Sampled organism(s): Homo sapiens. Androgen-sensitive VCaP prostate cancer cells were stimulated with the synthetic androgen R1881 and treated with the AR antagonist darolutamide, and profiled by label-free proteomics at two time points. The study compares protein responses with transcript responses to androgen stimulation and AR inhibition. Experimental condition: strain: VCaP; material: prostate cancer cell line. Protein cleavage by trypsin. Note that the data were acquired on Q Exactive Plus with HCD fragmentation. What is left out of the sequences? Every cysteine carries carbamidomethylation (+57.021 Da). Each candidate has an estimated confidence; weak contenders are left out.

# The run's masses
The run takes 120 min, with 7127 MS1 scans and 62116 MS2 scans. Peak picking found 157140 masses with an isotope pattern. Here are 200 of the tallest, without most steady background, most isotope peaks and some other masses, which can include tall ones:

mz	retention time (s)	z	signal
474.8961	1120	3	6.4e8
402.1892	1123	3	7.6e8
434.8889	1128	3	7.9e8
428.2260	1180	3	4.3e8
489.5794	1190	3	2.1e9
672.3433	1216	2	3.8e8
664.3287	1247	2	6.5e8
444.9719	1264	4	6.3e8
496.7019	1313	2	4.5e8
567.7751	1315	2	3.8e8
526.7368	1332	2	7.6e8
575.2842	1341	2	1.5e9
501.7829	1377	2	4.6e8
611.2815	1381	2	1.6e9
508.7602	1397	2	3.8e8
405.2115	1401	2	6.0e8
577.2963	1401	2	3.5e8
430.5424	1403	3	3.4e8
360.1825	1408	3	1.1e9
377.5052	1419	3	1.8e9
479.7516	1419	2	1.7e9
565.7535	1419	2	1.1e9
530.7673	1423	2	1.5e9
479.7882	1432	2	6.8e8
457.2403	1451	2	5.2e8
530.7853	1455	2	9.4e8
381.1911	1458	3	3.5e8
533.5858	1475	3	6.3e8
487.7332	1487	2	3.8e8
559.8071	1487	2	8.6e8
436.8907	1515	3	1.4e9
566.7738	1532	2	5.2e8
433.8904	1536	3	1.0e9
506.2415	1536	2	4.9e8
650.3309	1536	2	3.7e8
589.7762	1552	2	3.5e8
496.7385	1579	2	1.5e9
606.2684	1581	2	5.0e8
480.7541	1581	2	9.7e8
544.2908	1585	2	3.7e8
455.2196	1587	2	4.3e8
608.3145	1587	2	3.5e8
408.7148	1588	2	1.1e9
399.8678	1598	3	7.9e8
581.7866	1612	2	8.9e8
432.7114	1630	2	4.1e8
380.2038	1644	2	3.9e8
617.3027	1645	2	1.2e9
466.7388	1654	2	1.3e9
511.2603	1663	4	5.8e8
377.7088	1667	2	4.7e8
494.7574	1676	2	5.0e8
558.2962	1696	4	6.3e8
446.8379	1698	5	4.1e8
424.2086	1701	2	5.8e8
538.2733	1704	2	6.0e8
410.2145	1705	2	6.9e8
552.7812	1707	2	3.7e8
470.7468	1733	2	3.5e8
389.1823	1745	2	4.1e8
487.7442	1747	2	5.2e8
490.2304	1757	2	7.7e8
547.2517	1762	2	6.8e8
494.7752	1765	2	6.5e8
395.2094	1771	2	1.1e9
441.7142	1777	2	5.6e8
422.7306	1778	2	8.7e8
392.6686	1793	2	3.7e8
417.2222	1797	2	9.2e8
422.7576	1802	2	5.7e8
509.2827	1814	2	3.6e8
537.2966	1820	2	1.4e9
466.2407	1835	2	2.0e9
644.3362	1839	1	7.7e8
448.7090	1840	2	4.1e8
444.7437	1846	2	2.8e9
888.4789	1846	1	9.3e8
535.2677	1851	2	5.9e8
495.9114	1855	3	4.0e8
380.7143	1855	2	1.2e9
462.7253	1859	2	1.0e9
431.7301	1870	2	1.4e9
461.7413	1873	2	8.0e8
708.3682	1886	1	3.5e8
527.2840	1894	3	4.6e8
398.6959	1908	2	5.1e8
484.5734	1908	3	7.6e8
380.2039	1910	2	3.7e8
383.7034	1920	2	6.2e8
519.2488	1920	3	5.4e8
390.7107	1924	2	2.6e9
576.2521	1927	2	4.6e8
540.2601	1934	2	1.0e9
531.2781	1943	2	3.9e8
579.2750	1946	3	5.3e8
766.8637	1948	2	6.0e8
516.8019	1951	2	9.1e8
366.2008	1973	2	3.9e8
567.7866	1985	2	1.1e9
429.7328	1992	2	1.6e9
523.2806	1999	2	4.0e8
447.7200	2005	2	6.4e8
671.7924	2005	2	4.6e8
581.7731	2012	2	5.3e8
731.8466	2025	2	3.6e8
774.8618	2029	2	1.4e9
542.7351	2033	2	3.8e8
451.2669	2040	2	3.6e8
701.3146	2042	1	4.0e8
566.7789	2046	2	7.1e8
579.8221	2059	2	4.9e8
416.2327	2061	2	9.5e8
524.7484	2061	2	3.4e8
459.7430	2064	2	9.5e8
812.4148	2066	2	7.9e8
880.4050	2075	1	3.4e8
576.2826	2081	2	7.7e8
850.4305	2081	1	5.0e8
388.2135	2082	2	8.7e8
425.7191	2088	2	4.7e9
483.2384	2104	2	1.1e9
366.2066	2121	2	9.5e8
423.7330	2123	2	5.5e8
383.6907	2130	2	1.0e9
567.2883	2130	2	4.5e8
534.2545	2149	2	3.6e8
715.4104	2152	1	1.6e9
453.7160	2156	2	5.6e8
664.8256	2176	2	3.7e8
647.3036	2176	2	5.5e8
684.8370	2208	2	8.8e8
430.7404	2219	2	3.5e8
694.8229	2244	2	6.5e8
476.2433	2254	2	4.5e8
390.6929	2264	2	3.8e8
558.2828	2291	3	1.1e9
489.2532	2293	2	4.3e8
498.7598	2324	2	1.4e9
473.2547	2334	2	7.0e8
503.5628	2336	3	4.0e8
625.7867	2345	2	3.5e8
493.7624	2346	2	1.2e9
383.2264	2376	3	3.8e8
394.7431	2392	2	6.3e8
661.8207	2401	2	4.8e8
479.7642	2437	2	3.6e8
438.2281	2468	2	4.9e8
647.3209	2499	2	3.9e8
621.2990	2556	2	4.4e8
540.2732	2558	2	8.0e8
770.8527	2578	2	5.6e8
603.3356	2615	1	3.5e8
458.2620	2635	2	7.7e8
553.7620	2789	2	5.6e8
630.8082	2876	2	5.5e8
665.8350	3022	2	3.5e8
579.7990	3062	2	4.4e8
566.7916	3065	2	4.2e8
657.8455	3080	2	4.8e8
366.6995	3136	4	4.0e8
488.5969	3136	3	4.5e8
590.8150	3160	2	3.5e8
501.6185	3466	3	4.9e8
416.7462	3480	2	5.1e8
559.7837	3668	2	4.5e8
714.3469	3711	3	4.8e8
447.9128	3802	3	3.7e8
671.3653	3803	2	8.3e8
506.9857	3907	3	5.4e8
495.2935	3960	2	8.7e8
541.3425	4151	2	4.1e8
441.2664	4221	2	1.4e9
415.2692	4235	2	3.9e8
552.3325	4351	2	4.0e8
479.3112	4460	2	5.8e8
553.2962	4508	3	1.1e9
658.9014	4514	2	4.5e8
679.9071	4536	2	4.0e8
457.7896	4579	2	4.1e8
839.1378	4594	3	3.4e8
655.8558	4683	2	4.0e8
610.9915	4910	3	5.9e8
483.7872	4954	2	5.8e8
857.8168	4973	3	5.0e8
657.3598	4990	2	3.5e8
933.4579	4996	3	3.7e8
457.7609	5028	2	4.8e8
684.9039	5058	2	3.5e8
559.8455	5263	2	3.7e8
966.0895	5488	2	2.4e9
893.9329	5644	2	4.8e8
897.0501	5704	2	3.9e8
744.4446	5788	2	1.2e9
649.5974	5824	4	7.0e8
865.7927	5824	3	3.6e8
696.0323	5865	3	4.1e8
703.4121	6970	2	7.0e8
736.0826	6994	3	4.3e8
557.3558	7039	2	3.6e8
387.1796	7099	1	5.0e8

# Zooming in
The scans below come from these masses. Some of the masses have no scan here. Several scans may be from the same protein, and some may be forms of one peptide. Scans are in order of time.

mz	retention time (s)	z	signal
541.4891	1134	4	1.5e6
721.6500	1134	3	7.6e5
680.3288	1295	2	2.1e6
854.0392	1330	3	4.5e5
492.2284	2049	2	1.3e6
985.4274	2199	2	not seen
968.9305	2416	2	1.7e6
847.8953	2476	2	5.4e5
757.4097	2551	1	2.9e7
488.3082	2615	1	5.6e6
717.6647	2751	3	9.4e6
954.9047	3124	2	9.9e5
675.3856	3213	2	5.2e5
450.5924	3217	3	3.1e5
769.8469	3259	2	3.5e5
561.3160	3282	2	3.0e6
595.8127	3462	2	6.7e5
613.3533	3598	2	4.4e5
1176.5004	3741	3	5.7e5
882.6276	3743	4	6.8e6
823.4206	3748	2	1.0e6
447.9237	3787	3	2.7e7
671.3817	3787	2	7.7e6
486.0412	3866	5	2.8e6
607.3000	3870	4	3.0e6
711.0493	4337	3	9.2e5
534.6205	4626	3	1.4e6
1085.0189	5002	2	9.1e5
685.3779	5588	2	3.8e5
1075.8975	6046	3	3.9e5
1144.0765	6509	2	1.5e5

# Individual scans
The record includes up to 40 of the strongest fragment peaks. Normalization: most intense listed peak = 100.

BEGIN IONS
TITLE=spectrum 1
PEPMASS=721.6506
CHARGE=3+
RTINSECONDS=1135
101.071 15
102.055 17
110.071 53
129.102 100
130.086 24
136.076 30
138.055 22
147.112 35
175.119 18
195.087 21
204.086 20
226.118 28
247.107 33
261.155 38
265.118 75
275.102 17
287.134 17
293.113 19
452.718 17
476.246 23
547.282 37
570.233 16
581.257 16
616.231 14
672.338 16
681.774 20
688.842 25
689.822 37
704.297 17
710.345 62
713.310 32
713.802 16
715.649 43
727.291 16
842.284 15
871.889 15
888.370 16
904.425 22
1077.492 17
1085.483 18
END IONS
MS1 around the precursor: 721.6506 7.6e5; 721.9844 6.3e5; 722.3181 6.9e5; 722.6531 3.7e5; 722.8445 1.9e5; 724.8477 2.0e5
Peptide call: EYEGHEDKAAEGHYASQNK
Estimated confidence: strong, 90%
Other candidates: none found
Protein: Angiomotin-like protein 1 (AMOTL1, Q8IY63)
Labelled peaks: 147.112 y1, 261.155 y2, 476.246 y4, 547.282 y5, 710.345 y6, 904.425 y8, 452.718 y8++, 293.113 b2, 616.231 b5, 129.102 y1-H2O, 130.086 y1-NH3, 275.102 b2-H2O, 102.055 a1, 265.118 a2, 715.649 prec-H2O+++, 195.087 internal GH, 287.134 internal ASQ, 101.071 imm. Q, 110.071 imm. H, 136.076 imm. Y

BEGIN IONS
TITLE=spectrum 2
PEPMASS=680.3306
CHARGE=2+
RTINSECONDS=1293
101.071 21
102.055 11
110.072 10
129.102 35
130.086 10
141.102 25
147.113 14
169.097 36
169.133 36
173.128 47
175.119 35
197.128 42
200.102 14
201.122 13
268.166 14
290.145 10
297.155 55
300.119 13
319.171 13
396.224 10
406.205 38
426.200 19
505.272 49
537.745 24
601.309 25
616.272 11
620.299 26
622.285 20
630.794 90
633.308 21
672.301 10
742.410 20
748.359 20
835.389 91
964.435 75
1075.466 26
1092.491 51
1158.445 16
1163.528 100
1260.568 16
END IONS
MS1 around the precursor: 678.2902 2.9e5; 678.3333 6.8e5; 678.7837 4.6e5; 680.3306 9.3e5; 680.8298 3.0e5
Peptide call: VPAQESQDVSGSR
Estimated confidence: very strong, 99%
Other candidates: none found
Protein: Cyclin-dependent kinase inhibitor 1B (CDKN1B, P46527)
Labelled peaks: 175.119 y1, 319.171 y3, 406.205 y4, 505.272 y5, 620.299 y6, 748.359 y7, 835.389 y8, 964.435 y9, 1092.491 y10, 1163.528 y11, 630.794 y12++, 197.128 b2, 268.166 b3, 396.224 b4, 1075.466 y10-NH3, 537.745 y10-H2O++, 622.285 y12-NH3++, 169.133 a2, 141.102 internal PA-CO, 169.097 internal PA, 200.102 internal AQ, 297.155 internal PAQ, 426.200 internal PAQE, 101.071 imm. Q, 102.055 imm. E

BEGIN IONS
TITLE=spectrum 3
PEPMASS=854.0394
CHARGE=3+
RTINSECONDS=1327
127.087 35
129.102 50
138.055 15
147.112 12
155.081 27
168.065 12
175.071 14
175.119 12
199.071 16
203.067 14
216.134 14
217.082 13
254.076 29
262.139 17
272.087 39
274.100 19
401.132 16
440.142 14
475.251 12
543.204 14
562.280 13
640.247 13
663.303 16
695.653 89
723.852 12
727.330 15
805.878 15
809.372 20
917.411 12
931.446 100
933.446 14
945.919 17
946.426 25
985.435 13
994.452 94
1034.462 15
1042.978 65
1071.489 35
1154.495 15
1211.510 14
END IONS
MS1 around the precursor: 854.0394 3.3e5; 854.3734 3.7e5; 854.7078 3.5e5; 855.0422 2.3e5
Peptide call: DSSEGPPGSEGDGGGQSKPSNASGGVDK
Estimated confidence: strong, 90%
Other candidates: none found
Protein: SNF-related serine/threonine-protein kinase (SNRK, Q9NRH2)
Labelled peaks: 147.112 y1, 262.139 y2, 475.251 y5, 562.280 y6, 931.446 y10, 809.372 y18++, 917.411 y20++, 945.919 y21++, 994.452 y22++, 1042.978 y23++, 1071.489 y24++, 203.067 b2, 129.102 y1-H2O, 985.435 y22-H2O++, 1034.462 y23-NH3++, 272.087 b3-H2O, 401.132 b4-H2O, 175.071 a2, 127.087 internal GP-CO, 155.081 internal GP, 199.071 internal SE-H2O, 216.134 internal SK, 217.082 internal SE, 274.100 internal SEG, 543.204 internal PGSEGD, 946.426 y21++ iso1

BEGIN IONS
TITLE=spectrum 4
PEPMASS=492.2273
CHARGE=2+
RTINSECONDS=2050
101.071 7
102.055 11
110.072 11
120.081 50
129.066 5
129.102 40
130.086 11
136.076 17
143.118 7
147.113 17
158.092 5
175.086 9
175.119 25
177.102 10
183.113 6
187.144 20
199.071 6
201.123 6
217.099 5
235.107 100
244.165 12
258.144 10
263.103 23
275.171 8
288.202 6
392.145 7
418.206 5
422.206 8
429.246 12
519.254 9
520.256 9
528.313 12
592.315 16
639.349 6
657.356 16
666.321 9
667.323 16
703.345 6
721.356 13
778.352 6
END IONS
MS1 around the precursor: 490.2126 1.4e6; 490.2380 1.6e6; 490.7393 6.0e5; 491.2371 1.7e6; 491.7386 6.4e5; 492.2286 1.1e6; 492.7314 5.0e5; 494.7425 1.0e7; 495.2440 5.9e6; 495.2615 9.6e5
Peptide call: DFEVAM[Oxidation]QK
Estimated confidence: very strong, 99%
Other candidates: none found
Protein: ATPase family AAA domain-containing protein 2 (ATAD2, Q6PL18)
Labelled peaks: 147.113 y1, 275.171 y2, 422.206 y3, 592.315 y5, 721.356 y6, 263.103 b2, 392.145 b3, 129.102 y1-H2O, 130.086 y1-NH3, 258.144 y2-NH3, 429.246 y4-CH4SO, 528.313 y5-CH4SO, 657.356 y6-CH4SO, 703.345 y6-H2O, 235.107 a2, 101.071 imm. Q, 102.055 imm. E, 120.081 imm. F

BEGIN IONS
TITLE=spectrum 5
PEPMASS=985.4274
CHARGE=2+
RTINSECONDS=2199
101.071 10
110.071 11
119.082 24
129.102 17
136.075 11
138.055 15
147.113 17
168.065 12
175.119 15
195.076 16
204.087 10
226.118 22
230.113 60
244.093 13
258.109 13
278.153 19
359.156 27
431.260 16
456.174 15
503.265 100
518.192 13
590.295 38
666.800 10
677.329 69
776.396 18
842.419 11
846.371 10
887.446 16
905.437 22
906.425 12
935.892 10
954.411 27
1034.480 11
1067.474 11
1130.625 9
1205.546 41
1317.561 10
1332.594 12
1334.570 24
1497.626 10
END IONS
Peptide call: TQENYEGNEEVSSPQMK
Estimated confidence: very strong, 99%
Other candidates: none found
Protein: Ubiquitin carboxyl-terminal hydrolase 9Y (USP9Y, O00507)
Labelled peaks: 147.113 y1, 278.153 y2, 503.265 y4, 590.295 y5, 677.329 y6, 776.396 y7, 905.437 y8, 1034.480 y9, 1205.546 y11, 230.113 b2, 359.156 b3, 129.102 y1-H2O, 1317.561 y12-NH3, 456.174 b4-NH3, 226.118 internal PQ, 244.093 internal EN, 258.109 internal QE, 101.071 imm. Q, 136.075 imm. Y

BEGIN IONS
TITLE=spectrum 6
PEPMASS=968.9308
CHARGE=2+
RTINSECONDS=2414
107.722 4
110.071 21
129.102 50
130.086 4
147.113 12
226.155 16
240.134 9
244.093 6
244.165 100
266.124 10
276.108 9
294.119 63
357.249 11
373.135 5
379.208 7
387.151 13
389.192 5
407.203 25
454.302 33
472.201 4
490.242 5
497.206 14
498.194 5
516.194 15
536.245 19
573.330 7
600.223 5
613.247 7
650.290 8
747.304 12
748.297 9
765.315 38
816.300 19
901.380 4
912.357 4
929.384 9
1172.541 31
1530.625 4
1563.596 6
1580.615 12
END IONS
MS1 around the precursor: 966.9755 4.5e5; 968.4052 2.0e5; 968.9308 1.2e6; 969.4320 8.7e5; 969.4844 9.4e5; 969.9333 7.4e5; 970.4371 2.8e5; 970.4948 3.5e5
Peptide call: [Formyl]-QHLENDPGSNEDTDIPK
Estimated confidence: strong, 90%
Other candidates: none found
Protein: Thioredoxin-like protein 1 (TXNL1, O43396)
Labelled peaks: 147.113 y1, 244.165 y2, 357.249 y3, 1172.541 y11, 294.119 b2, 407.203 b3, 536.245 b4, 650.290 b5, 765.315 b6, 1580.615 b14, 129.102 y1-H2O, 130.086 y1-NH3, 226.155 y2-H2O, 276.108 b2-H2O, 389.192 b3-H2O, 747.304 b6-H2O, 901.380 b8-H2O, 266.124 a2, 379.208 a3, 244.093 internal EN, 472.201 internal LEND, 600.223 internal PGSNED, 110.071 imm. H

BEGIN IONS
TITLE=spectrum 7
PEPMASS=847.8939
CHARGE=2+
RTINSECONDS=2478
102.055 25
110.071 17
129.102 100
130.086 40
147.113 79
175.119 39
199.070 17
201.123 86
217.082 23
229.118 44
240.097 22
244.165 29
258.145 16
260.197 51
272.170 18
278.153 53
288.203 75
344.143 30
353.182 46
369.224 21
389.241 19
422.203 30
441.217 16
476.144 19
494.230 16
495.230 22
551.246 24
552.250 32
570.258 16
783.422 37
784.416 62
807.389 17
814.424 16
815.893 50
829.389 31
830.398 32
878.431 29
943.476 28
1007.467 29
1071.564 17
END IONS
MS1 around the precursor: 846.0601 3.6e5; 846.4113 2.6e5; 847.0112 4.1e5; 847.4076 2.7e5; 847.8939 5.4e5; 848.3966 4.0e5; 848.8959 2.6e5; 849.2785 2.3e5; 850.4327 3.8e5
Peptide call: DIDSEKEAAM[Oxidation]EAEIK
Estimated confidence: very strong, 99%
Other candidates: none found
Protein: Transcription elongation regulator 1 (TCERG1, O14776)
Labelled peaks: 147.113 y1, 260.197 y2, 389.241 y3, 807.389 y7, 878.431 y8, 1007.467 y9, 229.118 b2, 344.143 b3, 129.102 y1-H2O, 130.086 y1-NH3, 943.476 y9-CH4SO, 495.230 y9-H2O++, 1071.564 y10-CH4SO, 201.123 a2, 815.893 prec-CH4SO++, 102.055 imm. E

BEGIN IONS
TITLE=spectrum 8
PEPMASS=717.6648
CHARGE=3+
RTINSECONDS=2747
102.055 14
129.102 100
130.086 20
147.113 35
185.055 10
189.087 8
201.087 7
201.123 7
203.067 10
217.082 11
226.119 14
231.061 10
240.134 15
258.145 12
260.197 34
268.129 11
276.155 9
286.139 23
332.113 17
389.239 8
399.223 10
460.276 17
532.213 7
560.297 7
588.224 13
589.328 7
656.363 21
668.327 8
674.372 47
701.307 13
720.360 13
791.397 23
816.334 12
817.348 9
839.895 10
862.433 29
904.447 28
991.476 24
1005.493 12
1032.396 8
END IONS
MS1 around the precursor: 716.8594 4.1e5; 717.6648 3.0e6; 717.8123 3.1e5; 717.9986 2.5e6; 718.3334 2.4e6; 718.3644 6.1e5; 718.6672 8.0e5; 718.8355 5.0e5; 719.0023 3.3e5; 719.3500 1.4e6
Compared with scan 7, this peptide measures about 456.20 Da heavier. Recurring here: that scan's y1, y2 and y3.
Peptide call: DDNKDIDSEKEAAMEAEIK
Estimated confidence: very strong, 99%
Other candidates: none found
Protein: Transcription elongation regulator 1 (TCERG1, O14776)
Labelled peaks: 147.113 y1, 260.197 y2, 389.239 y3, 460.276 y4, 720.360 y6, 791.397 y7, 862.433 y8, 991.476 y9, 668.327 y12++, 839.895 y15++, 231.061 b2, 588.224 b5, 701.307 b6, 816.334 b7, 129.102 y1-H2O, 130.086 y1-NH3, 203.067 a2, 189.087 internal SE-CO, 201.087 internal EA, 217.082 internal SE, 240.134 internal EK-H2O, 258.145 internal EK, 102.055 imm. E

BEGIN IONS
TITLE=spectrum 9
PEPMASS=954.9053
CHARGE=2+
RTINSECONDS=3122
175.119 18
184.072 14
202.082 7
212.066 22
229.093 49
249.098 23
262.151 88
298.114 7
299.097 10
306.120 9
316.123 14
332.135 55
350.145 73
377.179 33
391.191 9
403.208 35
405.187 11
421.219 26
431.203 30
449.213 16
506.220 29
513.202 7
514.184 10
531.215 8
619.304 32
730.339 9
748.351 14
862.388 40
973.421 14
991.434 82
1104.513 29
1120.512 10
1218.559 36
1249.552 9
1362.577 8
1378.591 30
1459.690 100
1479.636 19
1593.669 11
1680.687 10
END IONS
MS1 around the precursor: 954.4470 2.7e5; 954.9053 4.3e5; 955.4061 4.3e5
Peptide call: NNSNTCNIENELEDSR
Estimated confidence: very strong, 99%
Other candidates: none found
Protein: ATPase family AAA domain-containing protein 2 (ATAD2, Q6PL18)
Labelled peaks: 175.119 y1, 262.151 y2, 377.179 y3, 506.220 y4, 619.304 y5, 748.351 y6, 862.388 y7, 991.434 y8, 1104.513 y9, 1218.559 y10, 1378.591 y11, 1479.636 y12, 1593.669 y13, 229.093 b2, 316.123 b3, 531.215 b5, 730.339 y6-H2O, 973.421 y8-H2O, 212.066 b2-NH3, 298.114 b3-H2O, 299.097 b3-NH3, 513.202 b5-H2O, 514.184 b5-NH3, 184.072 internal NS-H2O, 202.082 internal NS

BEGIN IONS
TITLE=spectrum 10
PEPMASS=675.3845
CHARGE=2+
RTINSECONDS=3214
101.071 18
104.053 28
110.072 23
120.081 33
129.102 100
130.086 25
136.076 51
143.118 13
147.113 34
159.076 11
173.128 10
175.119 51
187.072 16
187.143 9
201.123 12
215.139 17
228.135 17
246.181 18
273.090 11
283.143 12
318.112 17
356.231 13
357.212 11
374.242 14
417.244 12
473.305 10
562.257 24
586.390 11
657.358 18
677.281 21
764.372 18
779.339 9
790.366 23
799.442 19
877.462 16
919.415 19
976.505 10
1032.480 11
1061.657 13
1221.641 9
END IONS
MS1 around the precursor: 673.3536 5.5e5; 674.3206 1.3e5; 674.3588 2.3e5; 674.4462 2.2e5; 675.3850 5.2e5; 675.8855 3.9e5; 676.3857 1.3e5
Peptide call: KCAYQILVQVK
Estimated confidence: very strong, 99%
Other candidates: none found
Protein: Serine/threonine-protein phosphatase 5 (PPP5C, P53041)
Labelled peaks: 147.113 y1, 246.181 y2, 374.242 y3, 473.305 y4, 586.390 y5, 764.372 b6, 877.462 b7, 129.102 y1-H2O, 130.086 y1-NH3, 356.231 y3-H2O, 357.212 y3-NH3, 101.071 imm. Q, 136.076 imm. Y

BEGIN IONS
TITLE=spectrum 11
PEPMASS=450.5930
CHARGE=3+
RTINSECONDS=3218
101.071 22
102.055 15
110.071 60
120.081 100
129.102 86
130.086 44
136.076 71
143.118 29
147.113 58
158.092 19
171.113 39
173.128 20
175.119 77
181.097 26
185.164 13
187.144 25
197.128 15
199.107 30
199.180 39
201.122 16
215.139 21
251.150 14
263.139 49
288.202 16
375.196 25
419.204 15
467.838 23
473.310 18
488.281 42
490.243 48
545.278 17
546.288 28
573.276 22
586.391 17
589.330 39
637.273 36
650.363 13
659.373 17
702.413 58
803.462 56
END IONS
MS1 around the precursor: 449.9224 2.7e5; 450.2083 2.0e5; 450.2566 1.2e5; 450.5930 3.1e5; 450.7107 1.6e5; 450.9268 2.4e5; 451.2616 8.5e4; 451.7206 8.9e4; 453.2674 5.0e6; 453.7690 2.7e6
The same neutral mass as scan 10, at another charge and at about the same time. The peaks in common include scan 10's y1, y4 and y5.
Peptide call: KCAYQILVQVK
Estimated confidence: strong, 90%
Other candidates: none found
Protein: Serine/threonine-protein phosphatase 5 (PPP5C, P53041)
Labelled peaks: 147.113 y1, 473.310 y4, 586.391 y5, 129.102 y1-H2O, 130.086 y1-NH3, 101.071 imm. Q, 136.076 imm. Y

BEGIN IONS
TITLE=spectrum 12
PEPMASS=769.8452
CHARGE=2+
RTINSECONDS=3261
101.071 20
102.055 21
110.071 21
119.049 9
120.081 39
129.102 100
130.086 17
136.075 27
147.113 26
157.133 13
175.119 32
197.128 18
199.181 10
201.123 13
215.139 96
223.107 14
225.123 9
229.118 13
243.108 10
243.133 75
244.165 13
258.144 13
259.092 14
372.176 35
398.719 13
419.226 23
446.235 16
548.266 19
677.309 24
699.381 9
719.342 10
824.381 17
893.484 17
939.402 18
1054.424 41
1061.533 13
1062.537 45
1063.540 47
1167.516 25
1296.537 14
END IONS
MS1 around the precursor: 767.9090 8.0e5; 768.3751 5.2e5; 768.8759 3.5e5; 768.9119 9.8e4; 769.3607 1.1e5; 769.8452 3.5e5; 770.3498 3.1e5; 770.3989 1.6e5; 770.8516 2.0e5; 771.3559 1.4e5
Peptide call: LEELDDFEEGSQK
Estimated confidence: very strong, 99%
Other candidates: none found
Protein: VPS35 endosomal protein-sorting factor-like (VPS35L, Q7Z3J2)
Labelled peaks: 147.113 y1, 419.226 y4, 548.266 y5, 677.309 y6, 824.381 y7, 939.402 y8, 1054.424 y9, 1167.516 y10, 243.133 b2, 372.176 b3, 129.102 y1-H2O, 130.086 y1-NH3, 258.144 y2-NH3, 225.123 b2-H2O, 215.139 a2, 201.123 internal LD-CO, 229.118 internal LD, 259.092 internal EE, 101.071 imm. Q, 102.055 imm. E, 120.081 imm. F

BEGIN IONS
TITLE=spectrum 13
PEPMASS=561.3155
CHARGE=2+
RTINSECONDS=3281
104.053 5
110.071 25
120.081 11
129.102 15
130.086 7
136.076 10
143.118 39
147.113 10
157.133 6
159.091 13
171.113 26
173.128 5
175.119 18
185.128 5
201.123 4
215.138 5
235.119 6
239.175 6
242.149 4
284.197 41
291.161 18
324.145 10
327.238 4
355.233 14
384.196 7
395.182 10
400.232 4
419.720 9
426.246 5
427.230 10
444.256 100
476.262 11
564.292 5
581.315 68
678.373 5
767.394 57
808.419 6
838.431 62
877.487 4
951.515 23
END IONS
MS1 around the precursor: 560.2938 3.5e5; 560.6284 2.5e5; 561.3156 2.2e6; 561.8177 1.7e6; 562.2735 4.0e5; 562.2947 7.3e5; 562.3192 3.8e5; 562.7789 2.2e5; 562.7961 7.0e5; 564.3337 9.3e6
Peptide call: GIIAWHPTAR
Estimated confidence: very strong, 99%
Other candidates: none found
Protein: Coronin-1B (CORO1B, Q9BR76)
Labelled peaks: 175.119 y1, 444.256 y4, 581.315 y5, 291.161 y5++, 767.394 y6, 384.196 y6++, 838.431 y7, 419.720 y7++, 951.515 y8, 476.262 y8++, 171.113 b2, 284.197 b3, 355.233 b4, 678.373 b6, 426.246 y4-H2O, 427.230 y4-NH3, 564.292 y5-NH3, 143.118 a2, 327.238 a4, 157.133 internal IA-CO, 185.128 internal IA, 235.119 internal HP, 324.145 internal WH, 395.182 internal AWH, 110.071 imm. H, 159.091 imm. W

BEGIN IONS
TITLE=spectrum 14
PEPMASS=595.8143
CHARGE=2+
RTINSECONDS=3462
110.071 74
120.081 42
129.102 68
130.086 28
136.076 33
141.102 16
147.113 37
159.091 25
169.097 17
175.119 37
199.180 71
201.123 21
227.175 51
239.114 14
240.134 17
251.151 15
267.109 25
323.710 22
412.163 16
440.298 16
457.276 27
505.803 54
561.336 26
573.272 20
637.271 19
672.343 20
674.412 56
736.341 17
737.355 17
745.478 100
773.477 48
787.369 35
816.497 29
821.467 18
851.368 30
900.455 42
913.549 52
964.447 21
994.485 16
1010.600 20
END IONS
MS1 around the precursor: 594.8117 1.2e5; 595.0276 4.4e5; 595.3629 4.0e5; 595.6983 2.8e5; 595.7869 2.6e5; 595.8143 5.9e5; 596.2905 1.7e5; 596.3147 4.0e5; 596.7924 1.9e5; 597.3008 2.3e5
Peptide call: ILIDVSNNM[Oxidation]R
Estimated confidence: very strong, 99%
Other candidates: none found
Protein: Metalloreductase STEAP2 (STEAP2, Q8NFT2)
Labelled peaks: 175.119 y1, 637.271 y5, 736.341 y6, 851.368 y7, 964.447 y8, 227.175 b2, 573.272 y5-CH4SO, 672.343 y6-CH4SO, 787.369 y7-CH4SO, 900.455 y8-CH4SO, 199.180 a2
Probable second peptide in the scan: GLLRPHVPPAAITTLAR [z=3] - 440.298 b4, 561.336 y5, 674.412 b6, 773.477 b7, 816.497 y8, 913.549 y9, 1010.600 y10

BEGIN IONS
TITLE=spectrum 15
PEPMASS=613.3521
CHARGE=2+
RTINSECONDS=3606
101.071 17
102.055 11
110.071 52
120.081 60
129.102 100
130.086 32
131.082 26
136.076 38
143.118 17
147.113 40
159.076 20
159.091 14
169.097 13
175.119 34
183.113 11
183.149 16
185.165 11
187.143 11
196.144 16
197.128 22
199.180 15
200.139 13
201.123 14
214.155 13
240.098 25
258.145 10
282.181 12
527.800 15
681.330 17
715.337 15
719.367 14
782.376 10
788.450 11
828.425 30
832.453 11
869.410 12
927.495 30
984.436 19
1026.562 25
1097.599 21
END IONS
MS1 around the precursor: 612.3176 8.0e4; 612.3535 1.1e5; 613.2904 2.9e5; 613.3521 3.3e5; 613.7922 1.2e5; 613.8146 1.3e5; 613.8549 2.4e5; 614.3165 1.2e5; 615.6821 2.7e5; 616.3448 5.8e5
Peptide call: KAVVLEYFTR
Estimated confidence: very strong, 99%
Other candidates: none found
Protein: Ribonuclease P protein subunit p29 (POP4, O95707)
Labelled peaks: 175.119 y1, 715.337 y5, 828.425 y6, 927.495 y7, 1026.562 y8, 1097.599 y9, 200.139 b2, 183.113 b2-NH3, 282.181 b3-NH3, 102.055 imm. E, 120.081 imm. F, 136.076 imm. Y

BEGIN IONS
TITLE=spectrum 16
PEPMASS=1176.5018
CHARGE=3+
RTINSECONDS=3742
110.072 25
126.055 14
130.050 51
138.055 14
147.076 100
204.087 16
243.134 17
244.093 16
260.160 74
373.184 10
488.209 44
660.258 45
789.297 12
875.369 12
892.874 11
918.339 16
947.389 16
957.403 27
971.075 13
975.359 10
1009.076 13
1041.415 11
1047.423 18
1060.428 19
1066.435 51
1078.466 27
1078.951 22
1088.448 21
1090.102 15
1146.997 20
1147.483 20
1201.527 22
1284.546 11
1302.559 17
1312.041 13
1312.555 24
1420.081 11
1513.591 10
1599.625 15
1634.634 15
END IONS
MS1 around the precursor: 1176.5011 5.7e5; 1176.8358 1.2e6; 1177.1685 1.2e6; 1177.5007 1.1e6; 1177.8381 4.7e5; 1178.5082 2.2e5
Peptide call: TRDDGDEEGLLTHSEEELEHSQDTDADDGALQ
Estimated confidence: very strong, 99%
Other candidates: none found
Protein: RNA-binding protein Raly (RALY, Q9UKM9)
Labelled peaks: 147.076 y1, 260.160 y2, 373.184 b3, 488.209 b4, 660.258 b6, 789.297 b7, 918.339 b8, 975.359 b9, 1088.448 b10, 1201.527 b11, 1302.559 b12, 892.874 b16++, 957.403 b17++, 1078.466 b19++, 1146.997 b20++, 1312.041 b23++, 1420.081 b25++, 130.050 y1-NH3, 243.134 y2-NH3, 1284.546 b12-H2O, 244.093 internal QD, 110.072 imm. H

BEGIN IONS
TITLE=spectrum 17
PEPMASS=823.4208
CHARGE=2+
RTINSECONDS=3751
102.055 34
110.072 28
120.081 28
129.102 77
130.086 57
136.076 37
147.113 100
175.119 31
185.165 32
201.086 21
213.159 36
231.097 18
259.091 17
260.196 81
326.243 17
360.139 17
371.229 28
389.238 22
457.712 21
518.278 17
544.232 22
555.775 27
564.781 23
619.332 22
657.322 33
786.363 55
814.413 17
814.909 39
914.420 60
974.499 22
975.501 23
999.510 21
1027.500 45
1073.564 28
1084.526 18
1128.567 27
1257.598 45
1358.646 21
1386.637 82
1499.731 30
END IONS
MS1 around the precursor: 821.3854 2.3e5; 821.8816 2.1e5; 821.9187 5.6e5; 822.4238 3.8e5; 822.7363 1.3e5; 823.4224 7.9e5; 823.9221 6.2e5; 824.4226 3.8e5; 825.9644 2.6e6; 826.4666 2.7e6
Peptide call: REEEIEQLTEELK
Estimated confidence: very strong, 99%
Other candidates: none found
Protein: Structural maintenance of chromosomes protein 5 (SMC5, Q8IY18)
Labelled peaks: 147.113 y1, 260.196 y2, 389.238 y3, 518.278 y4, 619.332 y5, 544.232 b4, 657.322 b5, 786.363 b6, 914.420 b7, 457.712 b7++, 1027.500 b8, 1128.567 b9, 564.781 b9++, 1257.598 b10, 1386.637 b11, 1499.731 b12, 129.102 y1-H2O, 130.086 y1-NH3, 371.229 y3-H2O, 555.775 b9-H2O++, 999.510 a8, 1358.646 a11, 814.413 prec-H2O++, 814.909 prec-NH3++, 231.097 internal TE, 259.091 internal EE, 360.139 internal TEE, 102.055 imm. E

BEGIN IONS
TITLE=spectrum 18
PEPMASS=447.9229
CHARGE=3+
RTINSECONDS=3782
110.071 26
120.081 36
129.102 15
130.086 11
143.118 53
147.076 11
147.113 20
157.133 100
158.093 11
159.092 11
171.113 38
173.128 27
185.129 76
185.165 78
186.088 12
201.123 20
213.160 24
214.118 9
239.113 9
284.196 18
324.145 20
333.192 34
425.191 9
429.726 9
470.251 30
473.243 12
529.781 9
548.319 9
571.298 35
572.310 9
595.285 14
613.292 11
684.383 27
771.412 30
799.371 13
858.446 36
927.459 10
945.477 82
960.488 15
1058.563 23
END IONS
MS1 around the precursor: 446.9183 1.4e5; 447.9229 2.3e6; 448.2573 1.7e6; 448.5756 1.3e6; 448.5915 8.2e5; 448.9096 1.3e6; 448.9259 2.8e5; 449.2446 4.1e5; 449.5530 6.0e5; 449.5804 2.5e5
Peptide call: LAVLSSSLTHWK
Estimated confidence: very strong, 99%
Other candidates: none found
Protein: Ragulator complex protein LAMTOR1 (LAMTOR1, Q6IAA8)
Labelled peaks: 147.113 y1, 333.192 y2, 470.251 y3, 571.298 y4, 684.383 y5, 771.412 y6, 858.446 y7, 429.726 y7++, 945.477 y8, 473.243 y8++, 1058.563 y9, 529.781 y9++, 185.129 b2, 284.196 b3, 129.102 y1-H2O, 130.086 y1-NH3, 927.459 y8-H2O, 157.133 a2, 143.118 internal AV-CO, 171.113 internal AV, 173.128 internal LS-CO, 185.165 internal VL-CO, 201.123 internal LS, 213.160 internal VL, 239.113 internal TH, 324.145 internal HW, 425.191 internal THW, 110.071 imm. H, 159.092 imm. W

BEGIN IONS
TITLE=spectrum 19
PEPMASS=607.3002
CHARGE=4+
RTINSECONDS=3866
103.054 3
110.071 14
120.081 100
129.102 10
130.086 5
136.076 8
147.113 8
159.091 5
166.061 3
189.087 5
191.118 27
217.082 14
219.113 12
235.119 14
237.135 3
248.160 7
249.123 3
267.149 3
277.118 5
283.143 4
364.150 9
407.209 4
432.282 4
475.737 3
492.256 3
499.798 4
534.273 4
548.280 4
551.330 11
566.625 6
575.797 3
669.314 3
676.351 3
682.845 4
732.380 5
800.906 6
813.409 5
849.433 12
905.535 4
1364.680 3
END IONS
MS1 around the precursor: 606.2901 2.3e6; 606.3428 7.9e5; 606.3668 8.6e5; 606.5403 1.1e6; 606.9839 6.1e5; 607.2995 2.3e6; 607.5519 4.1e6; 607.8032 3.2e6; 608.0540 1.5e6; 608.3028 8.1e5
Peptide call: FASEFFPHVVDVTHHEDALTK
Estimated confidence: very strong, 99%
Other candidates: none found
Protein: Metalloreductase STEAP2 (STEAP2, Q8NFT2)
Labelled peaks: 147.113 y1, 248.160 y2, 432.282 y4, 676.351 y6, 813.409 y7, 407.209 y7++, 475.737 y8++, 575.797 y10++, 1364.680 y12, 682.845 y12++, 732.380 y13++, 800.906 y14++, 534.273 y14+++, 849.433 y15++, 566.625 y15+++, 219.113 b2, 129.102 y1-H2O, 130.086 y1-NH3, 191.118 a2, 189.087 internal SE-CO, 217.082 internal SE, 235.119 internal PH, 237.135 internal HV, 249.123 internal EF-CO, 277.118 internal EF, 364.150 internal SEF, 548.280 internal PHVVD, 110.071 imm. H, 120.081 imm. F

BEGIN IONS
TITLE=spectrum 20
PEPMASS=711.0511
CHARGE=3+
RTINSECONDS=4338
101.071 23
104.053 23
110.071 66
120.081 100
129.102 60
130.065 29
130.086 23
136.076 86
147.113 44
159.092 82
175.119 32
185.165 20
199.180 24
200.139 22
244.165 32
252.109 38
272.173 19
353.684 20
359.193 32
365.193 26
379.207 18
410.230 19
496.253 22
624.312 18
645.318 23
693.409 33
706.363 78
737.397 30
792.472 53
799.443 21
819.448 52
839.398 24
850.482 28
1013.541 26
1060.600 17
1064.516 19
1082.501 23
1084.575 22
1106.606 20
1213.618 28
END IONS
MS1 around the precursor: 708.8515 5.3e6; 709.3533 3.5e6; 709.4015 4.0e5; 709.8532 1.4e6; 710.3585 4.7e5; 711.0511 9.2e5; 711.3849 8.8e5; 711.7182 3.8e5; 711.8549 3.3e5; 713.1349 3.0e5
Peptide call: NHILNNLVEAYLIQHPDK
Estimated confidence: very strong, 99%
Other candidates: none found
Protein: E3 ubiquitin-protein ligase CHFR (CHFR, Q96EP1)
Labelled peaks: 147.113 y1, 359.193 y3, 496.253 y4, 624.312 y5, 737.397 y6, 850.482 y7, 1013.541 y8, 1084.575 y9, 1213.618 y10, 252.109 b2, 365.193 b3, 706.363 b6, 353.684 b6++, 819.448 b7, 410.230 b7++, 129.102 y1-H2O, 130.086 y1-NH3, 379.207 internal IQH, 101.071 imm. Q, 110.071 imm. H, 136.076 imm. Y

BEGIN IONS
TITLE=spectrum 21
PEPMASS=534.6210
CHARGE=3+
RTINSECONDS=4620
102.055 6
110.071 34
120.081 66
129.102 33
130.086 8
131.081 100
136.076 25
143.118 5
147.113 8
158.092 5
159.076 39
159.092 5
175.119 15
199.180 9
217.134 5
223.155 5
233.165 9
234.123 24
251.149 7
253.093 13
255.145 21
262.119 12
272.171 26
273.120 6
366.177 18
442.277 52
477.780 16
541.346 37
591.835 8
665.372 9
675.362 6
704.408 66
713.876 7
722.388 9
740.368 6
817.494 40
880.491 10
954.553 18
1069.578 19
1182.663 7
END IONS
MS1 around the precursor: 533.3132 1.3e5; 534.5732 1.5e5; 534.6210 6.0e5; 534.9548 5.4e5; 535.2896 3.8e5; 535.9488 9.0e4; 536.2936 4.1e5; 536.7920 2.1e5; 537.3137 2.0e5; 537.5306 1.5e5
Peptide call: SANFLDHLYVGIPR
Estimated confidence: very strong, 99%
Other candidates: none found
Protein: T-cell immunomodulatory protein (ITFG1, Q8TB96)
Labelled peaks: 175.119 y1, 272.171 y2, 442.277 y4, 541.346 y5, 704.408 y6, 817.494 y7, 954.553 y8, 477.780 y8++, 1069.578 y9, 1182.663 y10, 591.835 y10++, 665.372 y11++, 722.388 y12++, 159.076 b2, 273.120 b3, 158.092 y1-NH3, 255.145 y2-NH3, 713.876 y12-NH3++, 131.081 a2, 223.155 internal HL-CO, 234.123 internal NF-CO, 251.149 internal HL, 253.093 internal DH, 262.119 internal NF, 366.177 internal LDH, 110.071 imm. H, 120.081 imm. F, 136.076 imm. Y

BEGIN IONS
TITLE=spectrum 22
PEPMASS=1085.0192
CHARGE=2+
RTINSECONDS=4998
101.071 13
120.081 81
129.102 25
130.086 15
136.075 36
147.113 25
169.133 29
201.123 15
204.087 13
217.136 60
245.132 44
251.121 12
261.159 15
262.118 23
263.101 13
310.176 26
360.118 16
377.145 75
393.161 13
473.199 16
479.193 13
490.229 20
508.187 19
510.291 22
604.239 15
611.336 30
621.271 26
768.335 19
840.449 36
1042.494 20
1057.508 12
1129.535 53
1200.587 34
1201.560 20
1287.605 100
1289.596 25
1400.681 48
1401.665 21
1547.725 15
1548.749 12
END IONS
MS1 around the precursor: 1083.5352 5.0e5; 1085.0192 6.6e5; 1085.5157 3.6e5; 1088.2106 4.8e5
Peptide call: no confident match

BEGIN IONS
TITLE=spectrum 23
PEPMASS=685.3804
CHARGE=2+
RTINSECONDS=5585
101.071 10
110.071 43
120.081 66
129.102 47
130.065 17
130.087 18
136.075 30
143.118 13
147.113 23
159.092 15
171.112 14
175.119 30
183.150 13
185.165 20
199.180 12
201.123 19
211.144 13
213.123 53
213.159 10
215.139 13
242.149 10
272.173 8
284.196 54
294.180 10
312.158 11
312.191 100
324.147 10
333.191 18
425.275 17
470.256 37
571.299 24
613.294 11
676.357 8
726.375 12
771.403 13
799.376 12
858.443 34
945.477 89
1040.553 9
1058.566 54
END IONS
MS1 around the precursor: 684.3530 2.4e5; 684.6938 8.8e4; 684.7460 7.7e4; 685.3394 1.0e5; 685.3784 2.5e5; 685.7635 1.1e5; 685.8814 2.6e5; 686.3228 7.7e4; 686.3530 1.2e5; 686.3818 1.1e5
Relative to scan 18, this peptide measures about 28.00 Da heavier. Recurring here: scan 18's y1, y2, y4, y7, y8 and y9. Moved by the same mass: that scan's b2 to 213.123, b3 to 312.191.
Peptide call: [Formyl]-LAVLSSSLTHWK
Estimated confidence: strong, 85%
Other candidates: none found
Protein: Ragulator complex protein LAMTOR1 (LAMTOR1, Q6IAA8)
Labelled peaks: 147.113 y1, 333.191 y2, 571.299 y4, 858.443 y7, 945.477 y8, 1058.566 y9, 213.123 b2, 312.191 b3, 425.275 b4, 129.102 y1-H2O, 130.087 y1-NH3, 1040.553 y9-H2O, 294.180 b3-H2O, 284.196 a3, 143.118 internal AV-CO, 171.112 internal AV, 185.165 internal VL-CO, 201.123 internal LS, 213.159 internal VL, 215.139 internal LT, 324.147 internal HW, 110.071 imm. H, 159.092 imm. W

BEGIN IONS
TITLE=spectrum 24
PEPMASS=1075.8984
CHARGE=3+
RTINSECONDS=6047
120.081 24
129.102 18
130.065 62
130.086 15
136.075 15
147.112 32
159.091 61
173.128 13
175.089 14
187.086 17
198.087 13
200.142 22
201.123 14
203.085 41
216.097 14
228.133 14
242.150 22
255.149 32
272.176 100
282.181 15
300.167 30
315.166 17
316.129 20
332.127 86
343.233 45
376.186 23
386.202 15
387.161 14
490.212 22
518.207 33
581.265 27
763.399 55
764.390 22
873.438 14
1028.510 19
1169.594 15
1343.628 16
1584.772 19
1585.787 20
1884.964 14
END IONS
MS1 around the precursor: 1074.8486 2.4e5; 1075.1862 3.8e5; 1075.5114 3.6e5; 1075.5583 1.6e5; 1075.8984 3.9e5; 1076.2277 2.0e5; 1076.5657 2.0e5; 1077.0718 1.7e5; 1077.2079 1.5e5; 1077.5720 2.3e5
Peptide call: MAEWIQQNNILSIVLQ[Deamidated]DSLHQPQYVEK
Estimated confidence: moderate, 75%
Other candidates: MAEWIQQNNILSIVLQDSLHQPQYVEK at M+1 [very weak, 10%]
A deamidated peptide is hard to tell from a heavier isotope of the unmodified one.
Protein: Ubiquitin carboxyl-terminal hydrolase 9Y (USP9Y, O00507)
Labelled peaks under the best match: 147.112 y1, 763.399 y6, 1028.510 y8, 1585.787 y13, 1884.964 y16, 203.085 b2, 332.127 b3, 518.207 b4, 129.102 y1-H2O, 130.086 y1-NH3, 873.438 y7-H2O, 175.089 a2, 490.212 a4, 136.075 imm. Y, 159.091 imm. W

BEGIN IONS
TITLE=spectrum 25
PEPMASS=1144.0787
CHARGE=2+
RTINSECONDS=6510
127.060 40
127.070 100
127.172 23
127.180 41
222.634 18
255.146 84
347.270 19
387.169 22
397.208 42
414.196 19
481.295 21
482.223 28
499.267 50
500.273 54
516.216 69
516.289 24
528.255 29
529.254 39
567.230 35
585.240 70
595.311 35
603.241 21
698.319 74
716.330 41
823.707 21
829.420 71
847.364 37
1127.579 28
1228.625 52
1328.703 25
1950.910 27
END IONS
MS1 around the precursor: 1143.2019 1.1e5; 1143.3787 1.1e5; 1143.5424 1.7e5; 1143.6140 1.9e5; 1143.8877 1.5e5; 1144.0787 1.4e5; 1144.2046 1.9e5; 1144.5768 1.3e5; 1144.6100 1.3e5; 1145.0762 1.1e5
Peptide call: [Formyl]-LMNESLMLVTALNPHIGYDK
Estimated confidence: strong, 90%
Other candidates: none found
Protein: Fumarate hydratase, mitochondrial (FH, P07954)
Labelled peaks: 482.223 y4, 595.311 y5, 829.420 y7, 1127.579 y10, 1228.625 y11, 387.169 b3, 516.216 b4, 603.241 b5, 716.330 b6, 847.364 b7, 585.240 b5-H2O, 698.319 b6-H2O

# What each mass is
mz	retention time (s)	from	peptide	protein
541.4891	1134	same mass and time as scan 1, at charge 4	EYEGHEDKAAEGHYASQNK	AMOTL1
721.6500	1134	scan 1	EYEGHEDKAAEGHYASQNK	AMOTL1
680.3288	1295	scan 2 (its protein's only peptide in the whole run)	VPAQESQDVSGSR	CDKN1B (rests on one peptide)
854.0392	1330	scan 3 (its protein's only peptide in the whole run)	DSSEGPPGSEGDGGGQSKPSNASGGVDK	SNRK (rests on one peptide)
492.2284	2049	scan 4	DFEVAM[Oxidation]QK	ATAD2
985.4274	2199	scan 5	TQENYEGNEEVSSPQMK	USP9Y
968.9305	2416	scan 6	[Formyl]-QHLENDPGSNEDTDIPK	TXNL1
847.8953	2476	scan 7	DIDSEKEAAM[Oxidation]EAEIK	TCERG1
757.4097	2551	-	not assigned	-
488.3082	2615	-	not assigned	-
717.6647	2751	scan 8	DDNKDIDSEKEAAMEAEIK	TCERG1
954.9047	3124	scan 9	NNSNTCNIENELEDSR	ATAD2
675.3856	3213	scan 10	KCAYQILVQVK	PPP5C
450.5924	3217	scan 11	KCAYQILVQVK	PPP5C
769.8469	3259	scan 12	LEELDDFEEGSQK	VPS35L
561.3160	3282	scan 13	GIIAWHPTAR	CORO1B
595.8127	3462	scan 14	ILIDVSNNM[Oxidation]R	STEAP2
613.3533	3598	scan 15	KAVVLEYFTR	POP4
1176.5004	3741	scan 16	TRDDGDEEGLLTHSEEELEHSQDTDADDGALQ	RALY
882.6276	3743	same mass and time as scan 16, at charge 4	TRDDGDEEGLLTHSEEELEHSQDTDADDGALQ	RALY
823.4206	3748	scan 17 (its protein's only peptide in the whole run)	REEEIEQLTEELK	SMC5 (rests on one peptide)
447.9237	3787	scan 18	LAVLSSSLTHWK	LAMTOR1
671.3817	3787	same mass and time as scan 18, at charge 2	LAVLSSSLTHWK	LAMTOR1
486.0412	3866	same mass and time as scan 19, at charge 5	FASEFFPHVVDVTHHEDALTK	STEAP2
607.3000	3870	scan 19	FASEFFPHVVDVTHHEDALTK	STEAP2
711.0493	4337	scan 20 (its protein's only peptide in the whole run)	NHILNNLVEAYLIQHPDK	CHFR (rests on one peptide)
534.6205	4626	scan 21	SANFLDHLYVGIPR	ITFG1
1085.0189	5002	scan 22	not assigned	-
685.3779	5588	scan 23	[Formyl]-LAVLSSSLTHWK	LAMTOR1
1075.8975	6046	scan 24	MAEWIQQNNILSIVLQ[Deamidated]DSLHQPQYVEK (uncertain)	USP9Y
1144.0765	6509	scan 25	[Formyl]-LMNESLMLVTALNPHIGYDK	FH

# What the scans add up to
- Scans 4 and 9: 2 peptides of ATPase family AAA domain-containing protein 2 (ATAD2, Q6PL18). These scans cover residues 678-685 and 1241-1256 of its 1390 residues.
- Scans 5 and 24: 2 peptides of Ubiquitin carboxyl-terminal hydrolase 9Y (USP9Y, O00507). These scans cover residues 387-413 and 2537-2553 of its 2555 residues.
- Scans 7 and 8: 2 peptides of Transcription elongation regulator 1 (TCERG1, O14776). These scans cover residues 631-649 of its 1098 residues.
- Scans 14 and 19: 2 peptides of Metalloreductase STEAP2 (STEAP2, Q8NFT2). These scans cover residues 65-85 and 112-121 of its 490 residues.